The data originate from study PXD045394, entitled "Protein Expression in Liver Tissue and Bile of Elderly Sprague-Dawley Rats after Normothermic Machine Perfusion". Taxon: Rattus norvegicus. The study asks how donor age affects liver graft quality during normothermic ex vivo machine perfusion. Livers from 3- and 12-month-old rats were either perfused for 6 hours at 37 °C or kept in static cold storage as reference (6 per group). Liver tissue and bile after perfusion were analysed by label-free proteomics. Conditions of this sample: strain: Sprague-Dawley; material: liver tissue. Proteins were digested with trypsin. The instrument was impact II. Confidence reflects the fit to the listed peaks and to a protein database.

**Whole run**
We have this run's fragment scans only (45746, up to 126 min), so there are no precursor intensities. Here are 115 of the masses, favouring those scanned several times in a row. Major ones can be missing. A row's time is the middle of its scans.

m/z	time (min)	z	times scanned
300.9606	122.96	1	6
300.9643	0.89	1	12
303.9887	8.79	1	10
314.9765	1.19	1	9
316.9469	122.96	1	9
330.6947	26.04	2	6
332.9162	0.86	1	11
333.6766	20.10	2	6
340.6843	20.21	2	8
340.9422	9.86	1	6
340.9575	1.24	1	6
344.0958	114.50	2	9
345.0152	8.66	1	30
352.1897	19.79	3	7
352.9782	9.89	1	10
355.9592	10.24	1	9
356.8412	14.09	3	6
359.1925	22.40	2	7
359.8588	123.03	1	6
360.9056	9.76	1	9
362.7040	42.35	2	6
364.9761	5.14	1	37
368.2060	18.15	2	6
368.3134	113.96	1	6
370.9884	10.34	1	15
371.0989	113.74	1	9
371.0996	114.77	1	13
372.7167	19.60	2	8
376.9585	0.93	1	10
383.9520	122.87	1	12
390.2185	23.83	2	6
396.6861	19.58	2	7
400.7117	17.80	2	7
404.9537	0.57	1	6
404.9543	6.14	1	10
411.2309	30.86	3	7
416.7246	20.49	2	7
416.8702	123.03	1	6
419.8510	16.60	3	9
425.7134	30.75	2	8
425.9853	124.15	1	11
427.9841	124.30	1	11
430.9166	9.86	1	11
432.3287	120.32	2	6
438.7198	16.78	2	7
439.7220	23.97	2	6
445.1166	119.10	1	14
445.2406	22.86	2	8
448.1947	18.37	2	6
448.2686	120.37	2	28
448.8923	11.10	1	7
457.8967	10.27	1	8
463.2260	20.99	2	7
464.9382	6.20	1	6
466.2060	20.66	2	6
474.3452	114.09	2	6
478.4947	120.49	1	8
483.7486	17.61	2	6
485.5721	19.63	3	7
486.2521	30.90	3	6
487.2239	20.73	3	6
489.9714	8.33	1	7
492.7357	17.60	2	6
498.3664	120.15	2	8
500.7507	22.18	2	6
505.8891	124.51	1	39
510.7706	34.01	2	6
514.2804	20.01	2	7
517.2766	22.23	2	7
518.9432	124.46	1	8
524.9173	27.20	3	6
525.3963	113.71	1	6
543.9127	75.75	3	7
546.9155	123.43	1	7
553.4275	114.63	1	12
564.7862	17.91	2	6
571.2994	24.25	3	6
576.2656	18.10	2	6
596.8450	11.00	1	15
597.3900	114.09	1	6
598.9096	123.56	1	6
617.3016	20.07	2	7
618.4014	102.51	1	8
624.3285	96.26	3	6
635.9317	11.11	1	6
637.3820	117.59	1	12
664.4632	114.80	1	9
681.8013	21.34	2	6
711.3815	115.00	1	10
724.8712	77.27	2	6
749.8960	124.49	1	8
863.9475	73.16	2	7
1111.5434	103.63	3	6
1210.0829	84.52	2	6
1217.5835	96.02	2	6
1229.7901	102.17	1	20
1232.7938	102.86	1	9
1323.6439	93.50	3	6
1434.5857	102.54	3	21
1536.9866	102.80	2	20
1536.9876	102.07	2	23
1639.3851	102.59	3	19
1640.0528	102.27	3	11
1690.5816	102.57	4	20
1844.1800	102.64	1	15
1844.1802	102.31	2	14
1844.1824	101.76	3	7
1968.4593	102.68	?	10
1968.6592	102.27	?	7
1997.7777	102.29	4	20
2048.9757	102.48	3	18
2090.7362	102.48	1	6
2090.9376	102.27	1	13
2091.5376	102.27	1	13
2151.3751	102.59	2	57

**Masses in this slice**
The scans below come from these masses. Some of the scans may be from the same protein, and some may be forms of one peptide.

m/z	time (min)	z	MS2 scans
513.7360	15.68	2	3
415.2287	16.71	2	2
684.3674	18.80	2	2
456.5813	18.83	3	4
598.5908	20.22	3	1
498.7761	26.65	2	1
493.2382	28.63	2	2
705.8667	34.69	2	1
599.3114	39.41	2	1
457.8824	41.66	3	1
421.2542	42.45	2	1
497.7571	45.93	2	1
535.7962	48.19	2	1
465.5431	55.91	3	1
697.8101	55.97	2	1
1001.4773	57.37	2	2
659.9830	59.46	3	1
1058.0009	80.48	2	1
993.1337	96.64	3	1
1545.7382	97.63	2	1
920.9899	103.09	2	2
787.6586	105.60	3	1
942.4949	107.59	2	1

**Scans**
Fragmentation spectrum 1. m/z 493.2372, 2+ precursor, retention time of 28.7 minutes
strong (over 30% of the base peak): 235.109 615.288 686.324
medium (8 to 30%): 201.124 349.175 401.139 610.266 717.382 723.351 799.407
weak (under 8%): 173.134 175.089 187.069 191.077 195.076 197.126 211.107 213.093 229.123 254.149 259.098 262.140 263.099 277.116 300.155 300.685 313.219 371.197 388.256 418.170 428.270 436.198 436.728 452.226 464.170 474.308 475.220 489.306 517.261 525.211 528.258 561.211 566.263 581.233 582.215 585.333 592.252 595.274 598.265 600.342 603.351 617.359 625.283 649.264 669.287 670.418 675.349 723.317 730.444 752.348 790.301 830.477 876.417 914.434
Shortlist:
1. ADIAYNYR (almost certain)
Source protein: Phenylalanine-4-hydroxylase (Pah, P04176)
Annotated peaks: 452.226 [y3], 615.288 [y4], 686.324 [y5], 799.407 [y6], 914.434 [y7], 187.069 [b2], 300.155 [b3], 598.265 [y4-NH3], 235.109 [internal-AY]

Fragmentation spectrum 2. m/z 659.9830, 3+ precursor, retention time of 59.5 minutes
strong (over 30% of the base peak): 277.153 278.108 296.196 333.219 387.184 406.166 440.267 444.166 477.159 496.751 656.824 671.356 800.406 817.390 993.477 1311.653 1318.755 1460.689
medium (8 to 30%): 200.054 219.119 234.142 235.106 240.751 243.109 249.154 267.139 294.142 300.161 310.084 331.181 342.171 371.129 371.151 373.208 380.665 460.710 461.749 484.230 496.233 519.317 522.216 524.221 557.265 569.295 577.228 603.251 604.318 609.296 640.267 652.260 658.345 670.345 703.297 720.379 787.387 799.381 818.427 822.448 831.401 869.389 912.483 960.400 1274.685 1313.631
Shortlist:
1. YNQLFINNEWHDAVSK (highly likely)
Source protein: Aldehyde dehydrogenase X, mitochondrial (Aldh1b1, Q66HF8)
Annotated peaks: 234.142 [y2], 333.219 [y3], 656.824 [y11 2+], 278.108 [b2], 406.166 [b3]

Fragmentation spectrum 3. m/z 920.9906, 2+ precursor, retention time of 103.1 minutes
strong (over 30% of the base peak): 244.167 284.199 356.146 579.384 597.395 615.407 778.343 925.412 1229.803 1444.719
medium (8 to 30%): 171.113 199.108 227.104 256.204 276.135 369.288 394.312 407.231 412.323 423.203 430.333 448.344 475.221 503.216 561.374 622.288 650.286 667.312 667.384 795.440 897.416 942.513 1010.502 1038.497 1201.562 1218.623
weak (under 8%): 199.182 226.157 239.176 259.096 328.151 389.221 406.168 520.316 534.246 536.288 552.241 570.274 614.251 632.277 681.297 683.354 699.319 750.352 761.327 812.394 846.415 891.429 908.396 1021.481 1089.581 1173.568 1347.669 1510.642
Shortlist:
1. LGLIPEEFFQFLYPK (almost certain)
Source protein: ATP synthase peripheral stalk subunit b, mitochondrial (Atp5pb, P19511)
Annotated peaks: 244.167 [y2], 407.231 [y3], 520.316 [y4], 667.384 [y5], 795.440 [y6], 942.513 [y7], 1089.581 [y8], 1218.623 [y9], 1347.669 [y10], 1444.719 [y11], 171.113 [b2], 284.199 [b3], 226.157 [y2-H2O], 389.221 [y3-H2O], 256.204 [a3], 356.146 [internal-PEE], 423.203 [internal-FFQ], 503.216 [internal-PEEF], 536.288 [internal-FQFL], 570.274 [internal-FFQF], 650.286 [internal-PEEFF], 778.343 [internal-PEEFFQ]

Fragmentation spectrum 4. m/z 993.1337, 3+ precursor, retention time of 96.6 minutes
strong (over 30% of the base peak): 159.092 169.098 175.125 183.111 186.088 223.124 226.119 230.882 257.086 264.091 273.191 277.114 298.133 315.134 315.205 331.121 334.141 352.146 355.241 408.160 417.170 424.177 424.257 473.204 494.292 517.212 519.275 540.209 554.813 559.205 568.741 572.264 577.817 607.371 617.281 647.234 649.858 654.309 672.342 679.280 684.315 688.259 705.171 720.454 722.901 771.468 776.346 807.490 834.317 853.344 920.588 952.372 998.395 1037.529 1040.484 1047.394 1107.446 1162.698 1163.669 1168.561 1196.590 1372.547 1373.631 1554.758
Shortlist:
1. SDFGQETSYIEDNSNQNGAISLIFSLK (highly likely)
Source protein: Phenylalanine-4-hydroxylase (Pah, P04176)
Annotated peaks: 494.292 [y4], 607.371 [y5], 720.454 [y6], 807.490 [y7], 920.588 [y8], 1162.698 [y11], 1372.547 [b12], 517.212 [b5-H2O], 647.234 [b6-NH3], 834.317 [b8-H2O]

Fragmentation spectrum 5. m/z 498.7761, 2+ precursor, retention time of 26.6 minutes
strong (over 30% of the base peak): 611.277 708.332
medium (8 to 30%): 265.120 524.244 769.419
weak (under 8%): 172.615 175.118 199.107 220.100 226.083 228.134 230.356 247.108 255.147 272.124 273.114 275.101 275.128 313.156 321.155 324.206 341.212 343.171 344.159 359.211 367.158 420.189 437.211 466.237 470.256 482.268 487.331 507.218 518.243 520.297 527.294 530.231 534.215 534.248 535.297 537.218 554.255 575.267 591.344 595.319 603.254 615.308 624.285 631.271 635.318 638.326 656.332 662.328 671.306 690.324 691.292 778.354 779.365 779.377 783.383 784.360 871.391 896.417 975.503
Shortlist:
1. VQLEPTPGR (highly likely)
Source protein: Deoxyguanosine kinase (Dguok, D3ZDE4)
Annotated peaks: 175.118 [y1], 527.294 [y5], 656.332 [y6], 769.419 [y7], 228.134 [b2], 341.212 [b3], 470.256 [b4], 255.147 [y5-H2O 2+], 638.326 [y6-H2O]

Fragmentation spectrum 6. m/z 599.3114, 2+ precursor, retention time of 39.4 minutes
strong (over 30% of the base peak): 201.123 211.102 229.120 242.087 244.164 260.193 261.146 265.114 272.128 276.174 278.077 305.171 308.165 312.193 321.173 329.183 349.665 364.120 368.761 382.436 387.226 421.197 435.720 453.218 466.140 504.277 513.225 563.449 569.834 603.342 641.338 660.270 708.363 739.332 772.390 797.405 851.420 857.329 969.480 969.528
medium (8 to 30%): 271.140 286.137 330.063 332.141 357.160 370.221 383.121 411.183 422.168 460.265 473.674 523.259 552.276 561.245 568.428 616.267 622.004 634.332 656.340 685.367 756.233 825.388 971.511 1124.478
Shortlist: no peptide assigned

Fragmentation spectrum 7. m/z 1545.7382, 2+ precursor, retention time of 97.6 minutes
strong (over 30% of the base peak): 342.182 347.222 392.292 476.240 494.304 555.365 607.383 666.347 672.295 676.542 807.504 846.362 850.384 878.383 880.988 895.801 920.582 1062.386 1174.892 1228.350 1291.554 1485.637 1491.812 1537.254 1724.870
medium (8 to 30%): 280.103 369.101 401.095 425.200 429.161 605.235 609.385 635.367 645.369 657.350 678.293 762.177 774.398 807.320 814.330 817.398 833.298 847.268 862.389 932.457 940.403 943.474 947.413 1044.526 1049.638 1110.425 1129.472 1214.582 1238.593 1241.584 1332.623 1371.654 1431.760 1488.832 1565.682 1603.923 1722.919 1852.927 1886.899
Relative to scan 4, this peptide measures about 113.08 Da heavier. Shared peaks include scan 4's y4, y5, y7 and y8. Shifted by that mass: that scan's b12 to 1485.637 (b13 here).
Shortlist:
1. LSDFGQETSYIEDNSNQNGAISLIFSLK (highly likely)
Source protein: Phenylalanine-4-hydroxylase (Pah, P04176)
Annotated peaks: 494.304 [y4], 607.383 [y5], 807.504 [y7], 920.582 [y8], 1491.812 [y14], 878.383 [b8], 1241.584 [b11], 1485.637 [b13], 947.413 [b9-H2O], 1537.254 [p-NH3 2+]

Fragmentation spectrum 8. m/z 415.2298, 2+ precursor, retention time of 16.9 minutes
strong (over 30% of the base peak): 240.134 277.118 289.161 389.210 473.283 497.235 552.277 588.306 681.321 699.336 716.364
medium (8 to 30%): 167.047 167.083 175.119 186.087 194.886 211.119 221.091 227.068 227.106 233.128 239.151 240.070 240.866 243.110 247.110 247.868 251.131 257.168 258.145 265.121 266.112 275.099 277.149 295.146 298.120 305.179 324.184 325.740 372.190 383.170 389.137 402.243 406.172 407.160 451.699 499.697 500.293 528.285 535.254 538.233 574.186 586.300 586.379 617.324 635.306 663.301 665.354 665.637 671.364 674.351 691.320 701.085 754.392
Shortlist:
1. IQDAINR (almost certain)
Source protein: ATP synthase peripheral stalk subunit b, mitochondrial (Atp5pb, P19511)
Annotated peaks: 175.119 [y1], 289.161 [y2], 402.243 [y3], 473.283 [y4], 588.306 [y5], 716.364 [y6], 699.336 [y6-NH3]

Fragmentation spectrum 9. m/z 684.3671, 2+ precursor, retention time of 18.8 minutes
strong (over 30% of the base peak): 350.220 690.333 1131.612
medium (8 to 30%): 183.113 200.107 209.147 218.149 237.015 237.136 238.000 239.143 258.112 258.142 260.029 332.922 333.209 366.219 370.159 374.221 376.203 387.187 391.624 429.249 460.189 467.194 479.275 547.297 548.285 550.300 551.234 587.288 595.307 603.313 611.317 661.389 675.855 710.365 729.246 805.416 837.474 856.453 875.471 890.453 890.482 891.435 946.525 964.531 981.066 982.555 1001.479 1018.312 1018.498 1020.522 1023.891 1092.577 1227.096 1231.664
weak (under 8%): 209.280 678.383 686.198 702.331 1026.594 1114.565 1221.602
Shortlist:
1. HVIQSISAQQEK (almost certain)
Source protein: ATP synthase peripheral stalk subunit b, mitochondrial (Atp5pb, P19511)
Annotated peaks: 603.313 [y5], 690.333 [y6], 890.453 [y8], 1018.498 [y9], 1131.612 [y10], 237.136 [b2], 350.220 [b3], 678.383 [b6], 964.531 [b9], 1092.577 [b10], 1221.602 [b11], 611.317 [b11 2+], 258.142 [y2-H2O], 387.187 [y3-NH3], 1001.479 [y9-NH3], 1114.565 [y10-NH3], 547.297 [b5-H2O], 548.285 [b5-NH3], 946.525 [b9-H2O], 675.855 [p-NH3 2+]

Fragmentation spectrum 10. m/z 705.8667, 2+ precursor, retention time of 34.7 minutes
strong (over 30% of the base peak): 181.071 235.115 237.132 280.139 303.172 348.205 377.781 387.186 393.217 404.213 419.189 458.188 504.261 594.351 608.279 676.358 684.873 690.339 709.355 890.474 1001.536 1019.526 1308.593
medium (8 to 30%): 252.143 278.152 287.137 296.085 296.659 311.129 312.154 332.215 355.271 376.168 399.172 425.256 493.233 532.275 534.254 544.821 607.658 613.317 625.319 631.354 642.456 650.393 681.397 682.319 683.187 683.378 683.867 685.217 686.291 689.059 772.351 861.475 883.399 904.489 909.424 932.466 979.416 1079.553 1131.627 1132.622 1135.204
Relative to scan 9, the neutral mass is about 43.00 Da heavier. Shared peaks include scan 9's y6 and y8. Shifted by that mass: scan 9's b2 to 280.139, b3 to 393.217.
Shortlist:
1. [+43.0058]-HVIQSISAQQEK (more likely than not)
Source protein: ATP synthase peripheral stalk subunit b, mitochondrial (Atp5pb, P19511), if the peptide is right
Annotated peaks: 404.213 [y3], 532.275 [y4], 690.339 [y6], 890.474 [y8], 181.071 [b1], 280.139 [b2], 393.217 [b3], 504.261 [b9 2+], 387.186 [y3-NH3], 861.475 [b8-H2O], 252.143 [a2]

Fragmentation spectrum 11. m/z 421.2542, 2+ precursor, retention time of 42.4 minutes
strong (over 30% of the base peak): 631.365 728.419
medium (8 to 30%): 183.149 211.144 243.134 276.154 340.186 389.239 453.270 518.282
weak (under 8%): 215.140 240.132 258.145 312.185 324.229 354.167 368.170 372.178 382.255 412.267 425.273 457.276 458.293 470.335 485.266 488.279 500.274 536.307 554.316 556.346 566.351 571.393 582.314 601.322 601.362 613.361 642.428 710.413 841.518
Shortlist:
1. LPLELEK (almost certain)
Source protein: Phenylalanine-4-hydroxylase (Pah, P04176)
Annotated peaks: 276.154 [y2], 389.239 [y3], 518.282 [y4], 631.365 [y5], 728.419 [y6], 211.144 [b2], 324.229 [b3], 453.270 [b4], 566.351 [b5], 258.145 [y2-H2O], 500.274 [y4-H2O], 613.361 [y5-H2O], 710.413 [y6-H2O], 183.149 [a2], 425.273 [a4], 215.140 [internal-LE-CO], 243.134 [internal-LE], 340.186 [internal-PLE], 354.167 [internal-ELE-H2O], 372.178 [internal-ELE], 582.314 [internal-PLELE]

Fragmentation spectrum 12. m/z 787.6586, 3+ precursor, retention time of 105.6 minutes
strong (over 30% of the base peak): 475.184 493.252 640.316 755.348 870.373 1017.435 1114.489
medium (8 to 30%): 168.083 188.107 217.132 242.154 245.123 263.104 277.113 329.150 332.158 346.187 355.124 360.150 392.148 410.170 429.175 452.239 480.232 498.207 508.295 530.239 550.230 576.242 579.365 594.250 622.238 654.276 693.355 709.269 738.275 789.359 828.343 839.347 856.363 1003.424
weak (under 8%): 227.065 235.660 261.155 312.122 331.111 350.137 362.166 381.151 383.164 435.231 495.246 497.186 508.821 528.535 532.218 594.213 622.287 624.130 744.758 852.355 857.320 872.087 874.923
Shortlist:
1. DPFSFDFFEDPFDDFFGNR (almost certain)
Source protein: DnaJ homolog subfamily B member 6 (Dnajb6, Q6AYU3)
Annotated peaks: 346.187 [y3], 493.252 [y4], 640.316 [y5], 755.348 [y6], 870.373 [y7], 1017.435 [y8], 1114.489 [y9], 360.150 [b3], 594.250 [b5], 709.269 [b6], 856.363 [b7], 1003.424 [b8], 852.355 [y7-H2O], 429.175 [b4-H2O], 576.242 [b5-H2O], 332.158 [a3], 263.104 [internal-FD], 410.170 [internal-FDF], 475.184 [internal-DPFD]

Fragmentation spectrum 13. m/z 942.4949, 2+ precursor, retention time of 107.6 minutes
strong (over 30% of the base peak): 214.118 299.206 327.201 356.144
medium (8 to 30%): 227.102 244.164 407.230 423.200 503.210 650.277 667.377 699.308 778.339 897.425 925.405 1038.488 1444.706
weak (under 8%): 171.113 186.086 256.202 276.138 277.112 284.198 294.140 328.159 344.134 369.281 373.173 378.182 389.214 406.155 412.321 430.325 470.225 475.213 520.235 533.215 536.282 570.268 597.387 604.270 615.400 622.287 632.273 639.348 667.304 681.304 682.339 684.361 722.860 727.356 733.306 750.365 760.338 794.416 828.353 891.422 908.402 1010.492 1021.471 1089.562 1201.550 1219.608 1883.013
Against scan 3, this peptide measures about 43.01 Da heavier. Recurring here: that scan's y2, y3, y5 and y11. Shifted by that mass: scan 3's b2 to 214.118, b3 to 327.201.
Shortlist:
1. [+43.0058]-LGLIPEEFFQFLYPK (highly likely)
Source protein: ATP synthase peripheral stalk subunit b, mitochondrial (Atp5pb, P19511)
Annotated peaks: 244.164 [y2], 407.230 [y3], 667.377 [y5], 1444.706 [y11], 722.860 [y11 2+], 214.118 [b2], 327.201 [b3], 1089.562 [b9], 389.214 [y3-H2O], 299.206 [a3], 171.113 [internal-GL], 227.102 [internal-PE], 284.198 [internal-GLI], 356.144 [internal-PEE], 423.200 [internal-FFQ], 503.210 [internal-PEEF], 536.282 [internal-FQFL], 570.268 [internal-FFQF], 650.277 [internal-PEEFF], 778.339 [internal-PEEFFQ]

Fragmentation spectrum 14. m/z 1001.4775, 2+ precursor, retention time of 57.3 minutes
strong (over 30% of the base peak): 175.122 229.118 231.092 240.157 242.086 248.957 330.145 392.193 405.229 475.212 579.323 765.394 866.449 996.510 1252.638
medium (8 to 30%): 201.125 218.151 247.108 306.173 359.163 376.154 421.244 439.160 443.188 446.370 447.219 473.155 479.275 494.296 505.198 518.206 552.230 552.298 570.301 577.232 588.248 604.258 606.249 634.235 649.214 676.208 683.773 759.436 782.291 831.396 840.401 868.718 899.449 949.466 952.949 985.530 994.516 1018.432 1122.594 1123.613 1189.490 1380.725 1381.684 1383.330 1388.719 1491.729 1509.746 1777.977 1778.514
Shortlist:
1. VEYTEEEKQTWGTVFR (almost certain)
Source protein: Phenylalanine-4-hydroxylase (Pah, P04176)
Annotated peaks: 175.122 [y1], 579.323 [y5], 765.394 [y6], 866.449 [y7], 994.516 [y8], 1122.594 [y9], 1509.746 [y12], 229.118 [b2], 1491.729 [y12-H2O], 475.212 [b4-H2O], 604.258 [b5-H2O], 201.125 [a2]

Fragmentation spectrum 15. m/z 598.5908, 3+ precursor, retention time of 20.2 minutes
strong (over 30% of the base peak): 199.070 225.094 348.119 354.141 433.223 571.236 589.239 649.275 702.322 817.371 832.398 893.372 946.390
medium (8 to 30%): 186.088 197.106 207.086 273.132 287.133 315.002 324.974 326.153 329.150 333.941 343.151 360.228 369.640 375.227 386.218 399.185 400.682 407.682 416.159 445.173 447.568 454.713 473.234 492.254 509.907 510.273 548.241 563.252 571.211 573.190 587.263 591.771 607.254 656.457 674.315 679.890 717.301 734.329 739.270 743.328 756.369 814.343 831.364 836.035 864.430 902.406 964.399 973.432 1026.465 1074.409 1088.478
Shortlist:
1. SHYSNIEANESEEER (highly likely)
Source protein: Calpain small subunit 1 (Capns1, Q64537)
Annotated peaks: 649.275 [y5], 225.094 [b2], 589.239 [b5], 702.322 [b6], 831.364 [b7], 902.406 [b8], 287.133 [y2-NH3], 946.390 [y8-NH3], 207.086 [b2-H2O], 571.236 [b5-H2O], 343.151 [b6-NH3 2+], 814.343 [b7-NH3], 197.106 [a2]

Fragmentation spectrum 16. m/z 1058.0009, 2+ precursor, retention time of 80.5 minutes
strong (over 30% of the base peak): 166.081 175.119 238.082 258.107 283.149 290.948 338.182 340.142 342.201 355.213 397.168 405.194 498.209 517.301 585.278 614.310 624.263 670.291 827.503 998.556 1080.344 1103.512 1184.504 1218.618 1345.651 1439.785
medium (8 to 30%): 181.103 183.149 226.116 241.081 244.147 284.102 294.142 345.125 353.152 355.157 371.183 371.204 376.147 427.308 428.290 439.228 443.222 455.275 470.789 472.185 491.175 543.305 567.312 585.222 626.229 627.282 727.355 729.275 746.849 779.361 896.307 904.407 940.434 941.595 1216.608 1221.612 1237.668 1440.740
Shortlist:
1. QGLDLNEELYLGGYPDYR (more likely than not)
Source protein: Heparan sulfate proteoglycan 2 (Hspg2, F1LTJ5), if the peptide is right
Annotated peaks: 175.119 [y1], 338.182 [y2], 940.434 [y8], 1103.512 [y9], 1216.608 [y10], 1345.651 [b12], 397.168 [b4-NH3]

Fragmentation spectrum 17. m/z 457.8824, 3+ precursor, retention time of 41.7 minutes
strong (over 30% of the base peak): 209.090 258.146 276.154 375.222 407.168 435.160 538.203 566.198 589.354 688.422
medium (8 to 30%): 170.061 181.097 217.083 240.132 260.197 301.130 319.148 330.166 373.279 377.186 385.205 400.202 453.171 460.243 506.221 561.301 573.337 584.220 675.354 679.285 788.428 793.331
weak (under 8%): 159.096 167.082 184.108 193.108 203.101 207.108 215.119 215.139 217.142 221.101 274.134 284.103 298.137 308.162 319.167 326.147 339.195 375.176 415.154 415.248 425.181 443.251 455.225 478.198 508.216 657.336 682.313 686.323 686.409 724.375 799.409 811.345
Shortlist:
1. EGEHMINWVEK (almost certain)
Source protein: ATP synthase peripheral stalk subunit b, mitochondrial (Atp5pb, P19511)
Annotated peaks: 276.154 [y2], 375.222 [y3], 561.301 [y4], 675.354 [y5], 788.428 [y6], 460.243 [y7 2+], 453.171 [b4], 584.220 [b5], 811.345 [b7], 258.146 [y2-H2O], 657.336 [y5-H2O], 435.160 [b4-H2O], 566.198 [b5-H2O], 679.285 [b6-H2O], 793.331 [b7-H2O], 686.323 [p 2+], 301.130 [internal-NW]

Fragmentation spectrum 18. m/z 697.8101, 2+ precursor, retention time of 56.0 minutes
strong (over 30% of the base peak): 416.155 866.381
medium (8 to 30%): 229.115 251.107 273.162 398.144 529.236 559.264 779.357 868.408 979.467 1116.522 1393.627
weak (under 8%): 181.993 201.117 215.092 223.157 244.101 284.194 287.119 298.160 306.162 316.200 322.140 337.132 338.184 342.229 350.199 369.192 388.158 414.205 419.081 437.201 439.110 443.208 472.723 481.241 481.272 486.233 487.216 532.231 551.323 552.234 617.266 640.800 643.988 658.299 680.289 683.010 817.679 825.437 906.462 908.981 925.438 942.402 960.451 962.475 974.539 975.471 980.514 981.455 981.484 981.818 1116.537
Shortlist:
1. DYHISVQDMMR (almost certain)
Source protein: ATP synthase peripheral stalk subunit b, mitochondrial (Atp5pb, P19511)
Annotated peaks: 306.162 [y2], 437.201 [y3], 552.234 [y4], 680.289 [y5], 779.357 [y6], 866.381 [y7], 979.467 [y8], 1116.522 [y9], 416.155 [b3], 529.236 [b4], 481.241 [y8-H2O 2+], 398.144 [b3-H2O], 251.107 [a2], 388.158 [a3], 338.184 [internal-HIS]

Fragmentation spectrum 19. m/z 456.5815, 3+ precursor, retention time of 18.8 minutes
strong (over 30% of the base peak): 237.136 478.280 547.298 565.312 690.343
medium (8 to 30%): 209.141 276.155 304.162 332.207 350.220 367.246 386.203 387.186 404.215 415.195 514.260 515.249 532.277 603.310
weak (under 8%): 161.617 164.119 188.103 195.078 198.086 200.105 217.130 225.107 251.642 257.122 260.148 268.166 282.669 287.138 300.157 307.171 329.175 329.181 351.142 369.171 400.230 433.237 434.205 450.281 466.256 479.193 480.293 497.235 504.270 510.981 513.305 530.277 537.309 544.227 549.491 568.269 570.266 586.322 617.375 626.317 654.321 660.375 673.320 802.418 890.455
Same neutral mass as scan 9, at another charge and at about the same time. The peaks in common include that scan's b2, b3, y5, y6 and y8.
Shortlist:
1. HVIQSISAQQEK (almost certain)
Source protein: ATP synthase peripheral stalk subunit b, mitochondrial (Atp5pb, P19511)
Annotated peaks: 276.155 [y2], 404.215 [y3], 532.277 [y4], 603.310 [y5], 690.343 [y6], 890.455 [y8], 237.136 [b2], 350.220 [b3], 478.280 [b4], 565.312 [b5], 386.203 [y3-H2O], 387.186 [y3-NH3], 514.260 [y4-H2O], 515.249 [y4-NH3], 673.320 [y6-NH3], 332.207 [b3-H2O], 547.298 [b5-H2O], 660.375 [b6-H2O], 209.141 [a2], 450.281 [a4], 200.105 [internal-AQ], 287.138 [internal-SAQ], 329.181 [internal-IQS], 415.195 [internal-SAQQ]

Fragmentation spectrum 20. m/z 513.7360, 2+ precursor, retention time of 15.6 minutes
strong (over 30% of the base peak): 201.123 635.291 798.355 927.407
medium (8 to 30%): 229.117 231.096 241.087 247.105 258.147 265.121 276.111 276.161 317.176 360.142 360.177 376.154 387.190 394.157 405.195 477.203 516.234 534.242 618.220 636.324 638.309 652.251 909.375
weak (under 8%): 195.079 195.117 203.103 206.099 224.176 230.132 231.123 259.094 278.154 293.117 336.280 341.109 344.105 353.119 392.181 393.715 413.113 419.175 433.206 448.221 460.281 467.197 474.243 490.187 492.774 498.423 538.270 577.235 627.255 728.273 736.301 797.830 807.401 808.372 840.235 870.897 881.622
Shortlist:
1. VEYTEEEK (almost certain)
Source protein: Phenylalanine-4-hydroxylase (Pah, P04176)
Annotated peaks: 276.161 [y2], 405.195 [y3], 534.242 [y4], 635.291 [y5], 798.355 [y6], 927.407 [y7], 229.117 [b2], 392.181 [b3], 258.147 [y2-H2O], 387.190 [y3-H2O], 516.234 [y4-H2O], 909.375 [y7-H2O], 201.123 [a2], 203.103 [internal-TE-CO], 231.096 [internal-TE], 259.094 [internal-EE], 265.121 [internal-YT], 293.117 [internal-EY], 360.142 [internal-TEE]

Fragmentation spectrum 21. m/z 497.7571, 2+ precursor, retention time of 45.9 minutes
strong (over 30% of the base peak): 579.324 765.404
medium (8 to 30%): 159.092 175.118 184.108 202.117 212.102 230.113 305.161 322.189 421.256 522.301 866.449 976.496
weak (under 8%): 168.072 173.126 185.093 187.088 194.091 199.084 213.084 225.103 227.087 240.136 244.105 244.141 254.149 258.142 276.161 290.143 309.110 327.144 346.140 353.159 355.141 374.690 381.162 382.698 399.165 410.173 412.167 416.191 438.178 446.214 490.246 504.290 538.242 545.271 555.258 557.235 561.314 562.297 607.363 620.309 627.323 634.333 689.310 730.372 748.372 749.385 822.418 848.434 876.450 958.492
Against scan 14, this peptide measures about 1007.44 Da lighter. Shared peaks include that scan's y1, y5, y6 and y7.
Shortlist:
1. QTWGTVFR (almost certain)
Source protein: Phenylalanine-4-hydroxylase (Pah, P04176)
Annotated peaks: 175.118 [y1], 322.189 [y2], 421.256 [y3], 522.301 [y4], 579.324 [y5], 765.404 [y6], 866.449 [y7], 230.113 [b2], 416.191 [b3], 305.161 [y2-NH3], 504.290 [y4-H2O], 561.314 [y5-H2O], 562.297 [y5-NH3], 748.372 [y6-NH3], 374.690 [y6-NH3 2+], 848.434 [y7-H2O], 212.102 [b2-H2O], 213.084 [b2-NH3], 399.165 [b3-NH3], 557.235 [b5-NH3], 202.117 [a2], 240.136 [internal-GTV-H2O], 244.105 [internal-WG], 258.142 [internal-GTV], 159.092 [imm. W]

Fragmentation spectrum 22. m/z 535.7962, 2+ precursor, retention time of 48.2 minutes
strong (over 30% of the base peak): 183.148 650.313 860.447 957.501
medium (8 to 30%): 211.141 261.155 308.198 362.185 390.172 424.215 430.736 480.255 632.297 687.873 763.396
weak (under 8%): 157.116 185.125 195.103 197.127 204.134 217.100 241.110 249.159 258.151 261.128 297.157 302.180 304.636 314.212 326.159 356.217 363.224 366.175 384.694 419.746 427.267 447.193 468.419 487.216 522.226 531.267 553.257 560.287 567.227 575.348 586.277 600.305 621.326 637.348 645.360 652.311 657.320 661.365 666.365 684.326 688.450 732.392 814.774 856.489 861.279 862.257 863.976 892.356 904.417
Shortlist:
1. LPPLPEYGGK (almost certain)
Source protein: ATP synthase peripheral stalk subunit b, mitochondrial (Atp5pb, P19511)
Annotated peaks: 204.134 [y2], 261.155 [y3], 424.215 [y4], 553.257 [y5], 650.313 [y6], 763.396 [y7], 860.447 [y8], 430.736 [y8 2+], 957.501 [y9], 211.141 [b2], 308.198 [b3], 632.297 [y6-H2O], 183.148 [a2], 600.305 [internal-PLPEY], 657.320 [internal-PLPEYG]

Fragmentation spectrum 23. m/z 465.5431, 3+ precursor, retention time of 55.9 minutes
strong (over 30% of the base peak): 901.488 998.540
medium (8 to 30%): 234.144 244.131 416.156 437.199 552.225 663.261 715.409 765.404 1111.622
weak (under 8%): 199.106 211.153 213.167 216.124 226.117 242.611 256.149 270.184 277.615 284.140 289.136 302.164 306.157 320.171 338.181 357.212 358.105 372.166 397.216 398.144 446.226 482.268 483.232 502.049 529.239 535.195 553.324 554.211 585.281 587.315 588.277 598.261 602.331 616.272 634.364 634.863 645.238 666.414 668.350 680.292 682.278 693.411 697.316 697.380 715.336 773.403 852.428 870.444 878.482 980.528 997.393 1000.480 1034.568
Same neutral mass as scan 18, in a different charge state and at about the same time. Recurring here: that scan's b3, b4, y2, y3, y4 and y5.
Shortlist:
1. DYHISVQDMMR (almost certain)
Source protein: ATP synthase peripheral stalk subunit b, mitochondrial (Atp5pb, P19511)
Annotated peaks: 306.157 [y2], 437.199 [y3], 552.225 [y4], 680.292 [y5], 416.156 [b3], 529.239 [b4], 616.272 [b5], 715.336 [b6], 289.136 [y2-NH3], 535.195 [y4-NH3], 663.261 [y5-NH3], 398.144 [b3-H2O], 598.261 [b5-H2O], 588.277 [a5], 320.171 [internal-HIS-H2O], 338.181 [internal-HIS]

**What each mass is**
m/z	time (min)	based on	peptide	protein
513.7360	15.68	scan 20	VEYTEEEK	Pah
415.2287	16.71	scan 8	IQDAINR	Atp5pb
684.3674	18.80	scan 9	HVIQSISAQQEK	Atp5pb
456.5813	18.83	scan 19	HVIQSISAQQEK	Atp5pb
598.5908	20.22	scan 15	SHYSNIEANESEEER	Capns1
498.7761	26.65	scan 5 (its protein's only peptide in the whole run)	VQLEPTPGR	Dguok (rests on one peptide)
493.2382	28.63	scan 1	ADIAYNYR	Pah
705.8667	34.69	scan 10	[+43.0058]-HVIQSISAQQEK (uncertain)	Atp5pb, if the peptide is right
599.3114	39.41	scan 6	unlabelled	-
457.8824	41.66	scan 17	EGEHMINWVEK	Atp5pb
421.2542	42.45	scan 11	LPLELEK	Pah
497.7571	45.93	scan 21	QTWGTVFR	Pah
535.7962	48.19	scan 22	LPPLPEYGGK	Atp5pb
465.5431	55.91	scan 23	DYHISVQDMMR	Atp5pb
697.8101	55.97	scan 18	DYHISVQDMMR	Atp5pb
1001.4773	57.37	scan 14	VEYTEEEKQTWGTVFR	Pah
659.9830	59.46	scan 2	YNQLFINNEWHDAVSK	Aldh1b1
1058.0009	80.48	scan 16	QGLDLNEELYLGGYPDYR (uncertain)	Hspg2, if the peptide is right
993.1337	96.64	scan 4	SDFGQETSYIEDNSNQNGAISLIFSLK	Pah
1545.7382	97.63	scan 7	LSDFGQETSYIEDNSNQNGAISLIFSLK	Pah
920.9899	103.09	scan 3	LGLIPEEFFQFLYPK	Atp5pb
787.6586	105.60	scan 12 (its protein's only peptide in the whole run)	DPFSFDFFEDPFDDFFGNR	Dnajb6 (rests on one peptide)
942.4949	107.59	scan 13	[+43.0058]-LGLIPEEFFQFLYPK	Atp5pb

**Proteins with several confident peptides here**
- Scans 1, 4, 7, 11, 14, 20 and 21: 7 peptides of Phenylalanine-4-hydroxylase (Pah, P04176). These scans cover residues 15-42, 162-169, 177-192 and 365-371 of its 453 residues.
- Scans 3, 8, 9, 13, 17, 18, 19, 22 and 23: 6 peptides of ATP synthase peripheral stalk subunit b, mitochondrial (Atp5pb, P19511). These scans cover residues 44-53, 56-70, 146-152, 198-208 and 211-233 of its 256 residues. Scan 10 may belong here too.